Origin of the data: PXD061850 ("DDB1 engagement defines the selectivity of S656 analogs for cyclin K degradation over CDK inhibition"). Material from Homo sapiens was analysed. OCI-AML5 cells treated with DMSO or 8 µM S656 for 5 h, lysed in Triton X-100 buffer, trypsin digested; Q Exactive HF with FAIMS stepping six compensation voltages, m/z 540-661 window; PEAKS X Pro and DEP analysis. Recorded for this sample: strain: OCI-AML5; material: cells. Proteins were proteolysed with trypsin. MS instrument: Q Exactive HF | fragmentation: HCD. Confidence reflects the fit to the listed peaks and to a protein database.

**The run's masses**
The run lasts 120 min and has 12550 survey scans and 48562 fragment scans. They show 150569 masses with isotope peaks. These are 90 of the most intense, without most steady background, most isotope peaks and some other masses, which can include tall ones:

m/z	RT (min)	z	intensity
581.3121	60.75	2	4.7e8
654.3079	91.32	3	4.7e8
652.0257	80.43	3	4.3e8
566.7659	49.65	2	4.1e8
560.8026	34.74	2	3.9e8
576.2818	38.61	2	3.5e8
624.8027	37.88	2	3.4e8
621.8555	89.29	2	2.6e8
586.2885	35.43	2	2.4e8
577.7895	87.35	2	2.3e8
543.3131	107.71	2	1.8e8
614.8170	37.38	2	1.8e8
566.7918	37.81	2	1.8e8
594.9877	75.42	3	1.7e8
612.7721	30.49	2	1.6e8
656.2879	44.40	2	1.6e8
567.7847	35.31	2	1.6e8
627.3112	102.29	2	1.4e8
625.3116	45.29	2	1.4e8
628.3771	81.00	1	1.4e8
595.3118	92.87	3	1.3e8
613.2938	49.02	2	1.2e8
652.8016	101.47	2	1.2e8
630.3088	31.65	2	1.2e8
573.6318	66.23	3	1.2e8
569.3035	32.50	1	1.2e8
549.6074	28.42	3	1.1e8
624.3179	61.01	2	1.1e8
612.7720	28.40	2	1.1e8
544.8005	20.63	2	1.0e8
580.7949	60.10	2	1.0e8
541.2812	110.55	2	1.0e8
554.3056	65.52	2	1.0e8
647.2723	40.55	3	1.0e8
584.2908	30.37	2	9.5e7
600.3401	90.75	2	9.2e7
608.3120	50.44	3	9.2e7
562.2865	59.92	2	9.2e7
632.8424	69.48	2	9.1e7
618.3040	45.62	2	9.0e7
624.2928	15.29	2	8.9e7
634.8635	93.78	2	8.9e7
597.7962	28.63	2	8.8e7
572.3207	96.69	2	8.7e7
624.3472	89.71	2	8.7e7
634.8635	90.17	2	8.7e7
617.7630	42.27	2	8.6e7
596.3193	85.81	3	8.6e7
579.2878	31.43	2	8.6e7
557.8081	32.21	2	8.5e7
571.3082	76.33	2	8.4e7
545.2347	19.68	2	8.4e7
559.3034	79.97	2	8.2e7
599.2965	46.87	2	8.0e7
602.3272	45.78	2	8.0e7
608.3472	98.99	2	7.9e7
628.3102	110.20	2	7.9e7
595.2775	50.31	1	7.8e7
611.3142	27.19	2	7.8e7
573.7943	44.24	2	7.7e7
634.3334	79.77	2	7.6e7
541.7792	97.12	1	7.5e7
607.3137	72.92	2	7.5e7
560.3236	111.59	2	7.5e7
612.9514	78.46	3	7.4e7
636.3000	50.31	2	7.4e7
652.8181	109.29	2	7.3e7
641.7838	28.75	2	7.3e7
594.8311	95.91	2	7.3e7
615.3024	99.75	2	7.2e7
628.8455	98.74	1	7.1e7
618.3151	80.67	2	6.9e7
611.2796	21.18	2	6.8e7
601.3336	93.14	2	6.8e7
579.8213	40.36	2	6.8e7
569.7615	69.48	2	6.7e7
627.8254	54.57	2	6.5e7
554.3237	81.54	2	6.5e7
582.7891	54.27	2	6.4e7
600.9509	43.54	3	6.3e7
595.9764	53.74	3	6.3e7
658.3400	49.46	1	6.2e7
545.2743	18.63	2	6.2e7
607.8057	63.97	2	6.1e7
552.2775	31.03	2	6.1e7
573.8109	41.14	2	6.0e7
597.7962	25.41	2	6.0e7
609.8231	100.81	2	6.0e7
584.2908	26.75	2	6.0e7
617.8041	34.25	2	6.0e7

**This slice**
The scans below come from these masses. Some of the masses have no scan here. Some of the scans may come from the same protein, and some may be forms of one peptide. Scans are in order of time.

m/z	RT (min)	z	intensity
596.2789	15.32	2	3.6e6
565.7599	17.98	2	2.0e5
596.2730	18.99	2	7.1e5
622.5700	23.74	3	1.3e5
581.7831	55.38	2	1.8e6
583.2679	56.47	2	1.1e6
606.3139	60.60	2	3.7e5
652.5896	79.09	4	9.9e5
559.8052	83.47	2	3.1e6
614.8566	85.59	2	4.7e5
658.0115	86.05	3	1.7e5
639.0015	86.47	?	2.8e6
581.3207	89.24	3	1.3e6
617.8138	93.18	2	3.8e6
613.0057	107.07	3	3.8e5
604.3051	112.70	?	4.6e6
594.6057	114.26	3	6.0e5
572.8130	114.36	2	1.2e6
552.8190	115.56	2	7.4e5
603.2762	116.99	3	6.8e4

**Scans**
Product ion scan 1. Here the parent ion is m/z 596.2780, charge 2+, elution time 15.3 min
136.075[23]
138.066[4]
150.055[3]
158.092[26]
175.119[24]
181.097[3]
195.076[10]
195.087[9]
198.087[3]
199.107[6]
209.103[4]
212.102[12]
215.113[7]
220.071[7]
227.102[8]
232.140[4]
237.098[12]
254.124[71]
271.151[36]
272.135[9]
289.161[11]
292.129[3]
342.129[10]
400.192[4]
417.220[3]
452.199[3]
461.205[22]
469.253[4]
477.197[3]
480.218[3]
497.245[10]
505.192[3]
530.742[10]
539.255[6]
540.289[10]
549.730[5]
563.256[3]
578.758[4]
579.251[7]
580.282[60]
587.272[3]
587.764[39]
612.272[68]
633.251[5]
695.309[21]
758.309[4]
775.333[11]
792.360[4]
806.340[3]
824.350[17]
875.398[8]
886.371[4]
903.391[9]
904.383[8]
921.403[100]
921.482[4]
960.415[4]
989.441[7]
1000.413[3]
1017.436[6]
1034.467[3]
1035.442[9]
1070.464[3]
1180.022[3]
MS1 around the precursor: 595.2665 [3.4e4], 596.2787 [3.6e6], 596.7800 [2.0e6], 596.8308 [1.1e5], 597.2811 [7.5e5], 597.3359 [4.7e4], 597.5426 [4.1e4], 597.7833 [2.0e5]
What each peak is: 175.119 = y1+ +R, 232.140 = y2+ +G, 289.161 = y3+ +G, 417.220 = y4+ +Q, 580.282 = y5+ +Y, 695.309 = y6+ +D, 824.350 = y7+ +E, 921.403 = y8+ +P, 461.205 = y8++, 539.255 = y9++ +R, 271.151 = b2+ +NR, 497.245 = b4+ +PE, 612.272 = b5+ +D, 775.333 = b6+ +Y, 903.391 = b7+ +Q, 452.199 = b7++, 960.415 = b8+ +G, 1017.436 = b9+ +G, 158.092 = y1-NH3+, 215.113 = y2-NH3+, 272.135 = y3-NH3+, 400.192 = y4-NH3+, 563.256 = y5-NH3+, 806.340 = y7-H2O+, 904.383 = y8-NH3+, 530.742 = y9-NH3++, 254.124 = b2-NH3+, 480.218 = b4-NH3+, 758.309 = b6-NH3+, 886.371 = b7-NH3+, 1000.413 = b9-NH3+, 469.253 = a4+, 875.398 = a7+, 989.441 = a9+, 587.272 = prec-H2O++, 587.764 = prec-NH3++, 199.107 = int(PE-CO), 227.102 = int(PE), 292.129 = int(YQ), 342.129 = int(PED), 505.192 = int(PEDY), 633.251 = int(PEDYQ), 136.075 = Y immonium
Top candidate: NRPEDYQGGR
Certainty: 99%
From: Protein disulfide-isomerase A6 (PDIA6, Q15084)

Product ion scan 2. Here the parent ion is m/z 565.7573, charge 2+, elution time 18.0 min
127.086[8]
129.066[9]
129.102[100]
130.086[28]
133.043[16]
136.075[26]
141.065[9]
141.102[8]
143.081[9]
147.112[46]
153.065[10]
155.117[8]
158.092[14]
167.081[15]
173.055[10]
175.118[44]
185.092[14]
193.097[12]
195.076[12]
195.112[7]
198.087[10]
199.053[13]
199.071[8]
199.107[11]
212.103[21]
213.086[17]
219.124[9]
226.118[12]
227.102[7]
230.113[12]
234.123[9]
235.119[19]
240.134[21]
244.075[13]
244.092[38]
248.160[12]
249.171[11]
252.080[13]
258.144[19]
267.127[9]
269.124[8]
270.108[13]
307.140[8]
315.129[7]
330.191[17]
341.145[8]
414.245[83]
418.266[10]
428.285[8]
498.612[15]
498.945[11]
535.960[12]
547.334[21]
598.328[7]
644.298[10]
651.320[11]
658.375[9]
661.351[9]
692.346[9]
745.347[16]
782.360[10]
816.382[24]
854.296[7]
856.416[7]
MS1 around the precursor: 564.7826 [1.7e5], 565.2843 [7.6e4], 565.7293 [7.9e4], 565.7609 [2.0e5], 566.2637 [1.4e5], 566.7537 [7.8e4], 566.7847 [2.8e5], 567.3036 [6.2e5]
What each peak is: 175.118 = y1+ +R, 414.245 = y4+ +PAA, 644.298 = y6+ +DD, 745.347 = y7+ +T, 816.382 = y8+ +A, 173.055 = b2+ +GD, 244.092 = b3+ +A, 315.129 = b4+ +A, 158.092 = y1-NH3+, 240.134 = int(PAA)
Top candidate: GDAAATDDPAAR
Certainty: 99%
From: Dipeptidyl peptidase 9 (DPP9, Q86TI2)

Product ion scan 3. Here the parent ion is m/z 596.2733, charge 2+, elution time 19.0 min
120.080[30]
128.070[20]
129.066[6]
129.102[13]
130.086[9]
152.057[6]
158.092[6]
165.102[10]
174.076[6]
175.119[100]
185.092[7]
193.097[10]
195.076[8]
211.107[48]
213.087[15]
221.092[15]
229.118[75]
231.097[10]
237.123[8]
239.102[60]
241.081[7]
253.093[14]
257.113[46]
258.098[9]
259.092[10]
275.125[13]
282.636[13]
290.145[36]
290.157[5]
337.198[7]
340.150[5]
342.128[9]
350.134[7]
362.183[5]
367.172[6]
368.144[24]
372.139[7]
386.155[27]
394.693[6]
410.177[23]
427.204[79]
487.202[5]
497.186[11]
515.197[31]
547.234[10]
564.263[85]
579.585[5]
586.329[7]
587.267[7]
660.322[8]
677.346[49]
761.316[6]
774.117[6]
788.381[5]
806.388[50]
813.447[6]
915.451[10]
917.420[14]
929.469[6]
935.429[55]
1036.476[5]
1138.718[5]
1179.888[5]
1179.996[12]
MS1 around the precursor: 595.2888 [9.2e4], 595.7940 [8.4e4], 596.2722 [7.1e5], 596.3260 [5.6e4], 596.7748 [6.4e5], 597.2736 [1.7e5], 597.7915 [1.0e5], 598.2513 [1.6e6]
What each peak is: 175.119 = y1+ +R, 290.145 = y2+ +D, 427.204 = y3+ +H, 564.263 = y4+ +H, 282.636 = y4++, 677.346 = y5+ +L, 806.388 = y6+ +E, 935.429 = y7+ +E, 1036.476 = y8+ +T, 257.113 = b2+ +[+26.0157]-ET, 386.155 = b3+ +E, 515.197 = b4+ +E, 158.092 = y1-NH3+, 410.177 = y3-NH3+, 547.234 = y4-NH3+, 660.322 = y5-NH3+, 788.381 = y6-H2O+, 394.693 = y6-H2O++, 917.420 = y7-H2O+, 239.102 = b2-H2O+, 368.144 = b3-H2O+, 497.186 = b4-H2O+, 128.070 = a1+, 229.118 = a2+, 487.202 = a4+, 587.267 = prec-H2O++, 213.087 = int(TE-H2O), 231.097 = int(TE), 241.081 = int(EE-H2O), 253.093 = int(HD), 259.092 = int(EE), 275.125 = int(HH)
Top candidate: [+26.0157]-ETEELHHDR
Certainty: 90%
From: Endothelial differentiation-related factor 1 (EDF1, O60869)

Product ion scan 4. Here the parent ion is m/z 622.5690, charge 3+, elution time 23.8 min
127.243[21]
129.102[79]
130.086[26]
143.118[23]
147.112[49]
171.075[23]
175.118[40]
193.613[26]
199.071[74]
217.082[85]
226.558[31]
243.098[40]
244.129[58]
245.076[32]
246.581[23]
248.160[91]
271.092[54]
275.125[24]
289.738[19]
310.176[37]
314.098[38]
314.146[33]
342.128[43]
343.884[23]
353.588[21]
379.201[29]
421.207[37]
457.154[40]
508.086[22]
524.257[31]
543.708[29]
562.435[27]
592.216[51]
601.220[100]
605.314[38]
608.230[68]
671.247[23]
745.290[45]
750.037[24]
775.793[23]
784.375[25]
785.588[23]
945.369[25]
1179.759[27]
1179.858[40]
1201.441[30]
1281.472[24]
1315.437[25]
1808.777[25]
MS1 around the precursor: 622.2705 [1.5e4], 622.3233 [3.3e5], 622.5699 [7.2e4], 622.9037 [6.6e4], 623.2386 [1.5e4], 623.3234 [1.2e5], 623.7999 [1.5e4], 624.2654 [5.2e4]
What each peak is: 271.092 = b2+ +[+26.0157]-ED, 342.128 = b3+ +A, 608.230 = b5+ +EH, 745.290 = b6+ +H, 543.708 = b9++ +PDE, 1201.441 = b10+ +D, 601.220 = b10++, 217.082 = y2-H2O+, 592.216 = b10-H2O++, 243.098 = a2+, 457.154 = int(PDED), 671.247 = int(PDEDVD)
Top candidate: [+26.0157]-EDAEHHPDEDVDESES
Certainty: 40%
From: Crooked neck-like protein 1 (CRNKL1, Q9BZJ0), if the peptide is right

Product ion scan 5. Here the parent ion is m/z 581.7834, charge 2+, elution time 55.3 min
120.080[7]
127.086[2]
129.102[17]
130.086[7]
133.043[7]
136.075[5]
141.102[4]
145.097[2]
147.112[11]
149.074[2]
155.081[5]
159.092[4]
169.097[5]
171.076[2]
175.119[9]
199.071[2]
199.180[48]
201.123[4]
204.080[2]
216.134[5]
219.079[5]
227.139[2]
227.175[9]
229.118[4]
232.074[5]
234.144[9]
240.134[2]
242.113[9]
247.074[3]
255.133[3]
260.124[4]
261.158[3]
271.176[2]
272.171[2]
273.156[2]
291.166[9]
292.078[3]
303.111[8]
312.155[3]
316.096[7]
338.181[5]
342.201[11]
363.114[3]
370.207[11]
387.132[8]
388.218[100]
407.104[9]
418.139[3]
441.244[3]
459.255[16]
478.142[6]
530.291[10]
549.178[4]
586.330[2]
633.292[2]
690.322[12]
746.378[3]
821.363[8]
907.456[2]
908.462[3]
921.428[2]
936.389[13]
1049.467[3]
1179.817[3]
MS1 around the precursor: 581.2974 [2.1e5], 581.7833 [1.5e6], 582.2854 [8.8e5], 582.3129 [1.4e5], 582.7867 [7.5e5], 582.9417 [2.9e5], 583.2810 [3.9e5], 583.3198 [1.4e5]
What each peak is: 147.112 = y1+ +K, 234.144 = y2+ +S, 291.166 = y3+ +G, 388.218 = y4+ +P, 459.255 = y5+ +A, 530.291 = y6+ +A, 690.322 = y7+ +C[+57.0215], 821.363 = y8+ +M, 936.389 = y9+ +D, 1049.467 = y10+ +L, 227.175 = b2+ +IL, 342.201 = b3+ +D, 129.102 = y1-H2O+, 130.086 = y1-NH3+, 216.134 = y2-H2O+, 273.156 = y3-H2O+, 370.207 = y4-H2O+, 441.244 = y5-H2O+, 199.180 = a2+, 127.086 = int(PG-CO), 141.102 = int(AP-CO), 155.081 = int(PG), 169.097 = int(AP), 201.123 = int(LD-CO), 204.080 = int(C[+57.0215]A-CO), 219.079 = int(DM-CO), 229.118 = int(LD), 232.074 = int(C[+57.0215]A), 240.134 = int(AAP), 242.113 = int(PGS), 247.074 = int(DM), 292.078 = int(MC[+57.0215]), 303.111 = int(C[+57.0215]AA), 363.114 = int(MC[+57.0215]A), 407.104 = int(DMC[+57.0215]), 478.142 = int(DMC[+57.0215]A), 133.043 = C(cam) immonium
Top candidate: ILDMC[+57.0215]AAPGSK
Certainty: 99%
From: RNA cytosine C(5)-methyltransferase NSUN2 (NSUN2, Q08J23)

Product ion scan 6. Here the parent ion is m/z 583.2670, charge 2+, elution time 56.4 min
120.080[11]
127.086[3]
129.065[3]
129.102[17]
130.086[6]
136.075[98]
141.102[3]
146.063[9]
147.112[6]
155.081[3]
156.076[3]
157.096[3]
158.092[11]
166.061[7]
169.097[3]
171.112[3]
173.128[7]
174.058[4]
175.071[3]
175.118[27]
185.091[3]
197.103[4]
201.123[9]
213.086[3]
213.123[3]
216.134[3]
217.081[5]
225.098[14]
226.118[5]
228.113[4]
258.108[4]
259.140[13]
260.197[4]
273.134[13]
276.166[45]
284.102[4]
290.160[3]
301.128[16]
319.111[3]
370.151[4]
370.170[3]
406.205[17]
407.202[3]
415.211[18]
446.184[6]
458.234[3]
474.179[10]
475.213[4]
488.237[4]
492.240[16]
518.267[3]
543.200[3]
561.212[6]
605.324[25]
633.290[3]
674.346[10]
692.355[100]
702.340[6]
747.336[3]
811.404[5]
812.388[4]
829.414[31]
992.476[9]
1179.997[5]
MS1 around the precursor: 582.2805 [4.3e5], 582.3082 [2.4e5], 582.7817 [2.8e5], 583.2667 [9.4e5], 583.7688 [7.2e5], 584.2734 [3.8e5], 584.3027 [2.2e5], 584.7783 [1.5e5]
What each peak is: 175.118 = y1+ +R, 276.166 = y2+ +T, 492.240 = y4+ +SE, 605.324 = y5+ +L, 692.355 = y6+ +S, 829.414 = y7+ +H, 415.211 = y7++, 992.476 = y8+ +Y, 174.058 = b1+ +[+42.0106]-M, 474.179 = b3+ +YH, 561.212 = b4+ +S, 158.092 = y1-NH3+, 259.140 = y2-NH3+, 475.213 = y4-NH3+, 674.346 = y6-H2O+, 811.404 = y7-H2O+, 812.388 = y7-NH3+, 406.205 = y7-H2O++, 319.111 = b2-H2O+, 543.200 = b4-H2O+, 146.063 = a1+, 446.184 = a3+, 173.128 = int(SL-CO), 197.103 = int(HS-CO), 201.123 = int(SL), 217.081 = int(SE), 225.098 = int(HS), 273.134 = int(YH-CO), 301.128 = int(YH), 136.075 = Y immonium
Top candidate: [+42.0106]-MYHSLSETR
Certainty: 99%
From: TBC1 domain family member 5 (TBC1D5, Q92609)

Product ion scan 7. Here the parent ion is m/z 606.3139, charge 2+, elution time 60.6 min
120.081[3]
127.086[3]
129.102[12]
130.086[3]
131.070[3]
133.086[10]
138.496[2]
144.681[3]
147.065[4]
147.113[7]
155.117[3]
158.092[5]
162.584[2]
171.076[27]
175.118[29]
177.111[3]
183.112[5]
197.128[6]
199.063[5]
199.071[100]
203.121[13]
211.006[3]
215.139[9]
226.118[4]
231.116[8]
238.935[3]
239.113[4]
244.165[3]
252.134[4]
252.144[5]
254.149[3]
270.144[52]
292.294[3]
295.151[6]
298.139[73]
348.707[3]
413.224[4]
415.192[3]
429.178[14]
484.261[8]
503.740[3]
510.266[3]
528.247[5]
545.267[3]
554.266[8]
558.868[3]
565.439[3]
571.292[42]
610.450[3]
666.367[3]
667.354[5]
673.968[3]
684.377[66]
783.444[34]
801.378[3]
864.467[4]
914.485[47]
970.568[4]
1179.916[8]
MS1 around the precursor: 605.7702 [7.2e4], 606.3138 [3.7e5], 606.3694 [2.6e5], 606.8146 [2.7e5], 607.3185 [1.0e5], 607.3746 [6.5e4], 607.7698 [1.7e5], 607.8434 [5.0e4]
What each peak is: 175.118 = y1+ +R, 413.224 = y3+ +TH, 484.261 = y4+ +A, 571.292 = y5+ +S, 684.377 = y6+ +L, 783.444 = y7+ +V, 914.485 = y8+ +M, 199.071 = b2+ +[+26.0157]-DG, 298.139 = b3+ +V, 429.178 = b4+ +M, 528.247 = b5+ +V, 158.092 = y1-NH3+, 295.151 = y2-NH3+, 554.266 = y5-NH3+, 666.367 = y6-H2O+, 667.354 = y6-NH3+, 171.076 = a2+, 270.144 = a3+, 203.121 = int(VM-CO), 231.116 = int(VM), 239.113 = int(TH)
Top candidate: [+26.0157]-DGVMVLSATHR
Certainty: 85%
From: 5'-AMP-activated protein kinase subunit beta-1 (PRKAB1, Q9Y478)

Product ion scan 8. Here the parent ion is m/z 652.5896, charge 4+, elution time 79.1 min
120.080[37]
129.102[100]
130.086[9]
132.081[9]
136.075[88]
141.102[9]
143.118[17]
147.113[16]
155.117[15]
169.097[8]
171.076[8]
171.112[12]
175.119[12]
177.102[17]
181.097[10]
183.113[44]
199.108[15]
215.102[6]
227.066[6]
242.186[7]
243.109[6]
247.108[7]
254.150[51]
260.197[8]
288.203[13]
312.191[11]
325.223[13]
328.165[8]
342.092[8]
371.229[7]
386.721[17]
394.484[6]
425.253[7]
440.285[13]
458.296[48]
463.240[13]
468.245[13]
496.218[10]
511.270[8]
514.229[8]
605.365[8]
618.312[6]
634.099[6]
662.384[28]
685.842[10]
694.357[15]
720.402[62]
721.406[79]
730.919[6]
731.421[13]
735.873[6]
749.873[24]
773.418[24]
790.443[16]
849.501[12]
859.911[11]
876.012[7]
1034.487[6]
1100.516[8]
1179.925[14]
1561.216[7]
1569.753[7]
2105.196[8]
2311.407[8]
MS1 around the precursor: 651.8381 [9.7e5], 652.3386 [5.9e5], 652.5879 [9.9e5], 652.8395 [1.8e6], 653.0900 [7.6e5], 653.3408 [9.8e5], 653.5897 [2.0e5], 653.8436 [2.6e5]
What each peak is: 147.113 = y1+ +K, 260.197 = y2+ +I, 458.296 = y4+ +PT, 605.365 = y5+ +F, 662.384 = y6+ +G, 790.443 = y7+ +Q, 183.113 = b2+ +[+26.0157]-VG, 254.150 = b3+ +A, 468.245 = b5+ +VD, 685.842 = b14++, 749.873 = b15++ +Q, 859.911 = b17++ +YG, 129.102 = y1-H2O+, 130.086 = y1-NH3+, 242.186 = y2-H2O+, 440.285 = y4-H2O+, 773.418 = y7-NH3+, 386.721 = y7-H2O++, 155.117 = a2+, 143.118 = int(AV-CO), 171.112 = int(AV), 181.097 = int(PT-H2O), 199.108 = int(PT), 215.102 = int(VD), 243.109 = int(GGQ), 312.191 = int(PTI), 120.080 = F immonium, 136.075 = Y immonium
Top candidate: [+26.0157]-VGAVDADKHHSLGGQYGVQGFPTIK
Certainty: 90%
From: Protein disulfide-isomerase A6 (PDIA6, Q15084)

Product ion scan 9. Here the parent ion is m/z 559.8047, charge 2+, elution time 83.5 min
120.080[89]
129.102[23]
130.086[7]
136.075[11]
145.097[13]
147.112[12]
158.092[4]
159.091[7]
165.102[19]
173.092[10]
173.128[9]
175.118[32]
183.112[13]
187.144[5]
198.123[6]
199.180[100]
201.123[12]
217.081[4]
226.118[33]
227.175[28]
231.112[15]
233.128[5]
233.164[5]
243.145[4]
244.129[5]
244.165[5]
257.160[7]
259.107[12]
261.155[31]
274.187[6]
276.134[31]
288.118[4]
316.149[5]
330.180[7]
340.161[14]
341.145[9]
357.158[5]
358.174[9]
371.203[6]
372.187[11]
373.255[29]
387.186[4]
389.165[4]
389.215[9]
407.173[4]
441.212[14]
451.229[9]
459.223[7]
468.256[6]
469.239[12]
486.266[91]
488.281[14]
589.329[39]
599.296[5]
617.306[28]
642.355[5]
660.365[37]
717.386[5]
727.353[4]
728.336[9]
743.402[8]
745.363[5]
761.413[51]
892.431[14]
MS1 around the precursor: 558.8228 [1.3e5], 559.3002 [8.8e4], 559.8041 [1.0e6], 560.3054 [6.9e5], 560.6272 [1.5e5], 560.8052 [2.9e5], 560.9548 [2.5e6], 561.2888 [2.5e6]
What each peak is: 147.112 = y1+ +K, 261.155 = y2+ +N, 389.215 = y3+ +Q, 486.266 = y4+ +P, 617.306 = y5+ +M, 745.363 = y6+ +Q, 892.431 = y7+ +F, 227.175 = b2+ +LI, 129.102 = y1-H2O+, 130.086 = y1-NH3+, 243.145 = y2-H2O+, 244.129 = y2-NH3+, 371.203 = y3-H2O+, 372.187 = y3-NH3+, 468.256 = y4-H2O+, 469.239 = y4-NH3+, 728.336 = y6-NH3+, 199.180 = a2+, 198.123 = int(PQ-CO), 226.118 = int(PQ), 276.134 = int(FQ), 340.161 = int(PQN), 357.158 = int(QMP), 407.173 = int(FQM), 120.080 = F immonium
Top candidate: LIFQMPQNK
Certainty: 99%
From: Ras GTPase-activating-like protein IQGAP1 (IQGAP1, P46940) (or a close relative)

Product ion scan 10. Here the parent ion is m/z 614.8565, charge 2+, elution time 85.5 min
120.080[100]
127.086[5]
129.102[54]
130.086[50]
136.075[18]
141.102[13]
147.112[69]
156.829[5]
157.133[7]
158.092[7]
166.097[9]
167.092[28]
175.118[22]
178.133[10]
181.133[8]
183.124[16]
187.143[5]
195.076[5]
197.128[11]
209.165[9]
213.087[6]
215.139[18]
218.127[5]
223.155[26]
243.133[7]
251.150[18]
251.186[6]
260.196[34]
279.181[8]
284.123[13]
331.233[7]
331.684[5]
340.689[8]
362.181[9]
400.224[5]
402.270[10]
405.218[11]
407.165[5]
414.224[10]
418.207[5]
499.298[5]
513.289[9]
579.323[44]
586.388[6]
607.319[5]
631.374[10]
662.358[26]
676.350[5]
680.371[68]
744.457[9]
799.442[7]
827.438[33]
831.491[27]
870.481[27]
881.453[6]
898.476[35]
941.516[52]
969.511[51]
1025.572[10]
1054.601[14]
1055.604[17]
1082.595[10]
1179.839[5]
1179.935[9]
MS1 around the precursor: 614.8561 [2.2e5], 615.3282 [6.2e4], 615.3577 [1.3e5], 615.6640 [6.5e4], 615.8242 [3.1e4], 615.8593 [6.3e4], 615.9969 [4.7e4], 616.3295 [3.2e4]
What each peak is: 147.112 = y1+ +K, 260.196 = y2+ +L, 331.233 = y3+ +A, 402.270 = y4+ +A, 183.124 = b1+ +[+26.0157]-R, 579.323 = b5+, 680.371 = b6+ +T, 340.689 = b6++, 827.438 = b7+ +F, 414.224 = b7++, 898.476 = b8+ +A, 969.511 = b9+ +A, 1082.595 = b10+ +L, 129.102 = y1-H2O+, 130.086 = y1-NH3+, 279.181 = b2-NH3+, 662.358 = b6-H2O+, 331.684 = b6-H2O++, 405.218 = b7-H2O++, 881.453 = b8-NH3+, 799.442 = a7+, 870.481 = a8+, 941.516 = a9+, 1054.601 = a10+, 284.123 = int(PAD), 120.080 = F immonium, 1055.604 = a10+ isotope
Top candidate: [+26.0157]-RIPADTFAALK
Certainty: 80%
From: Ras GTPase-activating-like protein IQGAP1 (IQGAP1, P46940), if the peptide is right

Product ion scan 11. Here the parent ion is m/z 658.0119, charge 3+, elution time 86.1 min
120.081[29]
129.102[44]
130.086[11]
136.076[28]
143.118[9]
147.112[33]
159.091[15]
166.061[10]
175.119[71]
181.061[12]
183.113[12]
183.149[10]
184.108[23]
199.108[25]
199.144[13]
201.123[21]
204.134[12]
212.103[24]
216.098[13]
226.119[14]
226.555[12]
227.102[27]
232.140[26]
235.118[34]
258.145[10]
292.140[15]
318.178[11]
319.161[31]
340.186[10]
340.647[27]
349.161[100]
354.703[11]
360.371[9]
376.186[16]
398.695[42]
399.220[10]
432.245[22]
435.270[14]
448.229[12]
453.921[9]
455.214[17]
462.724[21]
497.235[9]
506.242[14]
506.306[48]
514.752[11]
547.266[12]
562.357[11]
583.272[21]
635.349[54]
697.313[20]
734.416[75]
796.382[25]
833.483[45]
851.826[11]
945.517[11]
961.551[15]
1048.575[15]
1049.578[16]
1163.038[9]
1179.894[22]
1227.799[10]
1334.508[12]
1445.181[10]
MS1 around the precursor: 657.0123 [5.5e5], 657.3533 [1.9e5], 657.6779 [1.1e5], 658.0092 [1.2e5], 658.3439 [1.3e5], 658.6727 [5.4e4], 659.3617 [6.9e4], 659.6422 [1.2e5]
What each peak is: 175.119 = y1+ +R, 435.270 = y3+ +FI, 506.306 = y4+ +A, 635.349 = y5+ +E, 318.178 = y5++, 734.416 = y6+ +V, 833.483 = y7+ +V, 961.551 = y8+ +Q, 1048.575 = y9+ +S, 212.103 = b2+ +[+26.0157]-AN, 349.161 = b3+ +H, 583.272 = b5+ +PH, 292.140 = b5++, 697.313 = b6+ +N, 796.382 = b7+ +V, 398.695 = b7++, 462.724 = b8++ +Q, 506.242 = b9++ +S, 340.647 = b6-NH3++, 497.235 = b9-H2O++, 184.108 = a2+, 199.144 = int(VV), 216.098 = int(QS), 235.118 = int(HP), 399.220 = int(VVEA), 448.229 = int(PHNV), 120.081 = F immonium, 1049.578 = y9+ isotope
Top candidate: [+26.0157]-ANHPHNVQSQVVEAFIR
Certainty: 90%
From: Death domain-containing protein CRADD (CRADD, P78560)

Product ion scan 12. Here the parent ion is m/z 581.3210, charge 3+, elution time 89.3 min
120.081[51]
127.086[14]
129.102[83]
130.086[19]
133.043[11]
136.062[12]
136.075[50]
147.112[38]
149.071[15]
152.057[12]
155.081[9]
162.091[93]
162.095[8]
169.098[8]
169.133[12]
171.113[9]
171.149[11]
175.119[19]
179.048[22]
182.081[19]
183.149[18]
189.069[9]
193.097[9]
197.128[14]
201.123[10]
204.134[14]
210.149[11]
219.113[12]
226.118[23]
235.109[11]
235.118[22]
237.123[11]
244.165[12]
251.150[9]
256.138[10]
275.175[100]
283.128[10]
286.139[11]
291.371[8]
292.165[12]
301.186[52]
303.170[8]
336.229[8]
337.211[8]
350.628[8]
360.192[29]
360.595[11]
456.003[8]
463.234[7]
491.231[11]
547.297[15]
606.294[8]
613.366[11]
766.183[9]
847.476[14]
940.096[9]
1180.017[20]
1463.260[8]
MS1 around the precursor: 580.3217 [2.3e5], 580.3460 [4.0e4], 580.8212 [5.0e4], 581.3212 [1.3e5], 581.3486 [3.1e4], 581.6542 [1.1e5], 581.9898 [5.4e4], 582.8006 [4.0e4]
What each peak is: 147.112 = y1+ +K, 204.134 = y2+ +G, 301.186 = y3+ +P, 613.366 = y6+ +ALQ, 847.476 = y8+ +PH, 303.170 = b2+ +[+26.0157]-LY, 360.192 = b3+ +G, 491.231 = b4+ +M, 129.102 = y1-H2O+, 130.086 = y1-NH3+, 275.175 = a2+, 463.234 = a4+, 547.297 = int(PHALQ), 136.075 = Y immonium
Top candidate: [+26.0157]-LYGMIYKPHALQPGK
Certainty: 90%
From: Dipeptidyl peptidase 9 (DPP9, Q86TI2)

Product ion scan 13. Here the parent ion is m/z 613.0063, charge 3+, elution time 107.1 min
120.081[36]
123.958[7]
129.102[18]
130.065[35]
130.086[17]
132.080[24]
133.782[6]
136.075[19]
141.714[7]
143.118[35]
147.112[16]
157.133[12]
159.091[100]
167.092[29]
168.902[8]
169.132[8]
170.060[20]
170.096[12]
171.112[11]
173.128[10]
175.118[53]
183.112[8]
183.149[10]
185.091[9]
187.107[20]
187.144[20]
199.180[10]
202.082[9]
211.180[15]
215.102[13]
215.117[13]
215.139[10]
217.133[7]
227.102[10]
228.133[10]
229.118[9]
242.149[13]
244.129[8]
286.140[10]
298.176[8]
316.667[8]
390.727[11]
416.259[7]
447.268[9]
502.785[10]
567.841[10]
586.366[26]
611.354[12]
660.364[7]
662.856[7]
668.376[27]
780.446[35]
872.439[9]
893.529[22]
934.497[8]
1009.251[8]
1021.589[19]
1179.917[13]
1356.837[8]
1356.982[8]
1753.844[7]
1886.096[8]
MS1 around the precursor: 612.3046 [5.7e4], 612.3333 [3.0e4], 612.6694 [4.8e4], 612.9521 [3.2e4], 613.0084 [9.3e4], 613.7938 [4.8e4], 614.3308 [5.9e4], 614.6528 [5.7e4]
What each peak is: 175.118 = y1+ +R, 416.259 = y3+ +QL, 586.366 = y5+ +GL, 780.446 = y6+ +H[+57.0215], 390.727 = y6++, 893.529 = y7+ +L, 447.268 = y7++, 1021.589 = y8+ +Q, 567.841 = y9++ +L, 611.354 = y10++ +S, 668.376 = y11++ +N, 502.785 = y8-NH3++, 159.091 = W immonium
Top candidate: WTTLNSLQLH[+57.0215]GLQLR
Certainty: 75%
From: RNA cytosine C(5)-methyltransferase NSUN2 (NSUN2, Q08J23), if the peptide is right

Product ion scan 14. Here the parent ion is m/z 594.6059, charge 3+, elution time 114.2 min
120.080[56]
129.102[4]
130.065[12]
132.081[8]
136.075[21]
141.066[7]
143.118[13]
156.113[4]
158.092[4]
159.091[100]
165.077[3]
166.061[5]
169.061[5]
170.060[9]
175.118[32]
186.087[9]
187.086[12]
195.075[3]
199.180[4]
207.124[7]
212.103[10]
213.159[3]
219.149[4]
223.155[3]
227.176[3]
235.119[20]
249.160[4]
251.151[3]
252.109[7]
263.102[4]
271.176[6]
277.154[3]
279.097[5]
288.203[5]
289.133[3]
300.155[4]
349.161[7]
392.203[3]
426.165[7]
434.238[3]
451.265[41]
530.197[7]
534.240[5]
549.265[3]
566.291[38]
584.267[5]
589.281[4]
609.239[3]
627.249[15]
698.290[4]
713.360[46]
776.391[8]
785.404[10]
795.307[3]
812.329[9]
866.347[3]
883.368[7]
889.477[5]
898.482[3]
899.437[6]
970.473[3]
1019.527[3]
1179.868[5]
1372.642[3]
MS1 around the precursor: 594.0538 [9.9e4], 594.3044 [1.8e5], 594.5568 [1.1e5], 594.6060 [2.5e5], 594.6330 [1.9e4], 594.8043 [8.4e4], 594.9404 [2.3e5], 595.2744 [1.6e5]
What each peak is: 175.118 = y1+ +R, 288.203 = y2+ +L, 451.265 = y3+ +Y, 566.291 = y4+ +D, 713.360 = y5+ +F, 899.437 = y6+ +W, 970.473 = y7+ +A, 186.087 = b2+ +AN, 534.240 = b5+ +PHN, 812.329 = b7+ +YD, 883.368 = b8+ +A, 271.176 = y2-NH3+, 434.238 = y3-NH3+, 549.265 = y4-NH3+, 169.061 = b2-NH3+, 795.307 = b7-NH3+, 866.347 = b8-NH3+, 158.092 = a2+, 207.124 = int(PH-CO), 212.103 = int(NP), 235.119 = int(PH), 249.160 = int(YL-CO), 252.109 = int(HN), 263.102 = int(FD), 277.154 = int(YL), 279.097 = int(YD), 349.161 = int(NPH), 426.165 = int(FDY), 530.197 = int(HNYD), 627.249 = int(PHNYD), 698.290 = int(PHNYDA), 120.080 = F immonium, 136.075 = Y immonium, 159.091 = W immonium
Top candidate: ANPHNYDAWFDYLR
Certainty: 99%
From: Crooked neck-like protein 1 (CRNKL1, Q9BZJ0)

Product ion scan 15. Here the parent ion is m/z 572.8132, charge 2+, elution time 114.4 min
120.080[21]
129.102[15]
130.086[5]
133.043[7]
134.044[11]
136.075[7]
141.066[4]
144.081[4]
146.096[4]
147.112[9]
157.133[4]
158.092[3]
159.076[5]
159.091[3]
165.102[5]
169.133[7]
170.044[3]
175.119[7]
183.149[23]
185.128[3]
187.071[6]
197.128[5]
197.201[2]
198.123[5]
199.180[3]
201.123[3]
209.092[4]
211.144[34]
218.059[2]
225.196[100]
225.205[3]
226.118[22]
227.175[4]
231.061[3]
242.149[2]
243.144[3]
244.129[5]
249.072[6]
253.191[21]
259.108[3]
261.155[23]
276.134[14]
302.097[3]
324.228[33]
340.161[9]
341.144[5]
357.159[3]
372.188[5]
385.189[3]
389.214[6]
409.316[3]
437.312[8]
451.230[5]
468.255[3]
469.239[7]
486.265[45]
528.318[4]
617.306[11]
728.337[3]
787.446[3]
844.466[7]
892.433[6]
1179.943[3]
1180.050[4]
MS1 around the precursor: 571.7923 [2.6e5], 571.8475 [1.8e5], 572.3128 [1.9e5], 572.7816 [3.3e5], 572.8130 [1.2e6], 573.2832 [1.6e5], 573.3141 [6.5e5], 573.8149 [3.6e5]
Relative to scan 9, the neutral mass is about 26.02 Da heavier. Shared peaks include scan 9's y1+, y2+, y3+, y4+, y5+ and y7+. Shifted by that mass: scan 9's b2+ to 253.191.
What each peak is: 147.112 = y1+ +K, 261.155 = y2+ +N, 389.214 = y3+ +Q, 486.265 = y4+ +P, 617.306 = y5+ +M, 892.433 = y7+ +FQ, 253.191 = b2+ +[+26.0157]-LI, 528.318 = b4+ +FQ, 129.102 = y1-H2O+, 130.086 = y1-NH3+, 243.144 = y2-H2O+, 244.129 = y2-NH3+, 372.188 = y3-NH3+, 468.255 = y4-H2O+, 469.239 = y4-NH3+, 728.337 = y6-NH3+, 225.196 = a2+, 198.123 = int(PQ-CO), 226.118 = int(PQ), 276.134 = int(FQ), 340.161 = int(PQN), 357.159 = int(QMP), 120.080 = F immonium
Top candidate: [+26.0157]-LIFQMPQNK
Certainty: 90%
From: Ras GTPase-activating-like protein IQGAP1 (IQGAP1, P46940) (or a close relative)

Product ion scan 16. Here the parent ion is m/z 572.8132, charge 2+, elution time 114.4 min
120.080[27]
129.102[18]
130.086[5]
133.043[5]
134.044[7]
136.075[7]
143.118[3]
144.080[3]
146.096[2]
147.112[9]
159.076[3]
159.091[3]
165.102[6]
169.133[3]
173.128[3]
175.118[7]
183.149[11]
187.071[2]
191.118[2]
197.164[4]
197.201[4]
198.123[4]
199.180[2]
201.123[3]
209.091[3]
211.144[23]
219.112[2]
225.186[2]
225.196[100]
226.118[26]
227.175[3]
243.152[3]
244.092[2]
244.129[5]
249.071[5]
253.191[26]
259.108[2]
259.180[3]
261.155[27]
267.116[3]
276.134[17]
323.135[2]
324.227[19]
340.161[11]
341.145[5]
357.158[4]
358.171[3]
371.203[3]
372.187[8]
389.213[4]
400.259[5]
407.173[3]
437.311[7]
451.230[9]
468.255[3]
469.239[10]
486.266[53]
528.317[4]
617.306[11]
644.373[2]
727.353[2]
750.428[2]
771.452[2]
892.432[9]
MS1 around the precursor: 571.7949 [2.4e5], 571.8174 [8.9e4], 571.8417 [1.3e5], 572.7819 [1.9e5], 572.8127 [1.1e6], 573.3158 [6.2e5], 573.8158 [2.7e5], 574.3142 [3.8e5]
Same precursor as scan 15 and at about the same time. Shared peaks include scan 15's b2+, b4+, y1+, y2+, y3+, y4+, y5+ and y7+.
What each peak is: 147.112 = y1+ +K, 261.155 = y2+ +N, 389.213 = y3+ +Q, 486.266 = y4+ +P, 617.306 = y5+ +M, 892.432 = y7+ +FQ, 253.191 = b2+ +[+26.0157]-LI, 400.259 = b3+ +F, 528.317 = b4+ +Q, 129.102 = y1-H2O+, 130.086 = y1-NH3+, 244.129 = y2-NH3+, 371.203 = y3-H2O+, 372.187 = y3-NH3+, 468.255 = y4-H2O+, 469.239 = y4-NH3+, 225.196 = a2+, 198.123 = int(PQ-CO), 226.118 = int(PQ), 276.134 = int(FQ), 340.161 = int(PQN), 357.158 = int(QMP), 407.173 = int(FQM), 120.080 = F immonium
Top candidate: [+26.0157]-LIFQMPQNK
Certainty: 90%
From: Ras GTPase-activating-like protein IQGAP1 (IQGAP1, P46940) (or a close relative)

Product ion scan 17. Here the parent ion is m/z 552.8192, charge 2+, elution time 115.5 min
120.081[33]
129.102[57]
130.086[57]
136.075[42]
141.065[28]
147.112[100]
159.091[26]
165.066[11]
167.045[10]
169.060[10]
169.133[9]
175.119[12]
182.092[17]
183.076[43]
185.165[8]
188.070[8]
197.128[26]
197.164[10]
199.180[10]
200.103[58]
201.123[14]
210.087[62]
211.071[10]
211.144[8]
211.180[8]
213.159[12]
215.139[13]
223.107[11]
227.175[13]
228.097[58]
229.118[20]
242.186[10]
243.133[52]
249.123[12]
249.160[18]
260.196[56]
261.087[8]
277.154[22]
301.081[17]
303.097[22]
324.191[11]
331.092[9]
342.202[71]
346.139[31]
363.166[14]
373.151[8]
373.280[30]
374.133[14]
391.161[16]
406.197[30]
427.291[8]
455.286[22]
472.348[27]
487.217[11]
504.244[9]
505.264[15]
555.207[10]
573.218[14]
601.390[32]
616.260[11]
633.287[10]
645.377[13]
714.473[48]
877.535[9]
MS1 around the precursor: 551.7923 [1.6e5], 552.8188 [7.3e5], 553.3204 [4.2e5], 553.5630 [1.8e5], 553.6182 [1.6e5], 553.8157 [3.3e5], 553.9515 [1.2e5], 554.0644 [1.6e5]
What each peak is: 147.112 = y1+ +K, 260.196 = y2+ +L, 373.280 = y3+ +L, 472.348 = y4+ +V, 601.390 = y5+ +E, 714.473 = y6+ +L, 877.535 = y7+ +Y, 141.065 = b1+ +[+26.0157]-N, 228.097 = b2+ +S, 391.161 = b3+ +Y, 504.244 = b4+ +L, 633.287 = b5+ +E, 129.102 = y1-H2O+, 130.086 = y1-NH3+, 242.186 = y2-H2O+, 210.087 = b2-H2O+, 211.071 = b2-NH3+, 373.151 = b3-H2O+, 374.133 = b3-NH3+, 487.217 = b4-NH3+, 616.260 = b5-NH3+, 200.103 = a2+, 363.166 = a3+, 185.165 = int(VL-CO), 199.180 = int(LL-CO), 201.123 = int(EV-CO), 213.159 = int(VL), 215.139 = int(LE-CO), 227.175 = int(LL), 229.118 = int(EV), 243.133 = int(LE), 249.160 = int(YL-CO), 277.154 = int(YL), 324.191 = int(LEV-H2O), 342.202 = int(LEV), 406.197 = int(YLE), 455.286 = int(LEVL), 505.264 = int(YLEV), 136.075 = Y immonium
Top candidate: [+26.0157]-NSYLEVLLK
Certainty: 80%
From: Protein disulfide-isomerase A6 (PDIA6, Q15084), if the peptide is right

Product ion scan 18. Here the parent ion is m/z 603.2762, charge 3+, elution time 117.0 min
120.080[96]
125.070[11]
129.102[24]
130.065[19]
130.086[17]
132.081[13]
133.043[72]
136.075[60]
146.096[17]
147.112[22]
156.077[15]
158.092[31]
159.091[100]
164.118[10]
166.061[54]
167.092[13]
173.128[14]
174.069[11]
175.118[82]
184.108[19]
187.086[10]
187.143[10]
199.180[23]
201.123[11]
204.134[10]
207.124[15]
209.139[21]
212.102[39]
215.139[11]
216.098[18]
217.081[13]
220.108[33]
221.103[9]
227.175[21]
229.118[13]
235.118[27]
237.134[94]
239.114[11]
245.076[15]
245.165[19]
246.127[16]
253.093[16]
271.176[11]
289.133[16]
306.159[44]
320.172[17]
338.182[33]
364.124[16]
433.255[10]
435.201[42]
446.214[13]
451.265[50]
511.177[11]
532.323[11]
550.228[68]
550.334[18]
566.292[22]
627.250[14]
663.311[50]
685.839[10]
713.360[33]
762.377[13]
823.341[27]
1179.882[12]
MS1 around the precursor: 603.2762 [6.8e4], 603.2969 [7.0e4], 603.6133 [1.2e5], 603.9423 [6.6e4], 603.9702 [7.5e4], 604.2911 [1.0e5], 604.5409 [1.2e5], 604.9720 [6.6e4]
What each peak is: 175.118 = y1+ +R, 451.265 = y3+ +YL, 566.292 = y4+ +D, 713.360 = y5+ +F, 212.102 = b2+ +[+26.0157]-AN, 446.214 = b4+ +PH, 158.092 = y1-NH3+, 271.176 = y2-NH3+, 433.255 = y3-H2O+, 184.108 = a2+, 627.250 = int(PHNYD), 120.080 = F immonium, 136.075 = Y immonium, 159.091 = W immonium
Top candidate: [+26.0157]-ANPHNYDAWFDYLR
Certainty: 40%
From: Crooked neck-like protein 1 (CRNKL1, Q9BZJ0), if the peptide is right

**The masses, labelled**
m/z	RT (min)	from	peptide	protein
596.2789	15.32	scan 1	NRPEDYQGGR	PDIA6
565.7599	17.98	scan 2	GDAAATDDPAAR	DPP9
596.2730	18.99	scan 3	[+26.0157]-ETEELHHDR	EDF1
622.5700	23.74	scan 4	[+26.0157]-EDAEHHPDEDVDESES (only a guess)	CRNKL1, if the peptide is right
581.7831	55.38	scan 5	ILDMC[+57.0215]AAPGSK	NSUN2
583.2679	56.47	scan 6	[+42.0106]-MYHSLSETR	TBC1D5
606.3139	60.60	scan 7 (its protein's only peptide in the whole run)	[+26.0157]-DGVMVLSATHR	PRKAB1 (rests on one peptide)
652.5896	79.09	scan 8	[+26.0157]-VGAVDADKHHSLGGQYGVQGFPTIK	PDIA6
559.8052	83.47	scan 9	LIFQMPQNK	IQGAP1 (or a close relative)
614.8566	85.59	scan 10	[+26.0157]-RIPADTFAALK (uncertain)	IQGAP1, if the peptide is right
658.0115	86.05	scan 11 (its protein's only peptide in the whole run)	[+26.0157]-ANHPHNVQSQVVEAFIR	CRADD (rests on one peptide)
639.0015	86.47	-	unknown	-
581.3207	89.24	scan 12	[+26.0157]-LYGMIYKPHALQPGK	DPP9
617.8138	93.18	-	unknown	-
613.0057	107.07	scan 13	WTTLNSLQLH[+57.0215]GLQLR (uncertain)	NSUN2, if the peptide is right
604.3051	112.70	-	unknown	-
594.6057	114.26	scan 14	ANPHNYDAWFDYLR	CRNKL1
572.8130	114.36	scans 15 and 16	[+26.0157]-LIFQMPQNK	IQGAP1 (or a close relative)
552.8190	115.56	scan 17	[+26.0157]-NSYLEVLLK (uncertain)	PDIA6, if the peptide is right
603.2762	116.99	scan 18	[+26.0157]-ANPHNYDAWFDYLR (only a guess)	CRNKL1, if the peptide is right

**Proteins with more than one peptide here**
- Scans 1 and 8: 2 peptides of Protein disulfide-isomerase A6 (PDIA6, Q15084). These scans cover residues 78-102 and 109-118 of its 440 residues. Scan 17 may belong here too.
- Scans 2 and 12: 2 peptides of Dipeptidyl peptidase 9 (DPP9, Q86TI2). These scans cover residues 12-23 and 621-635 of its 863 residues.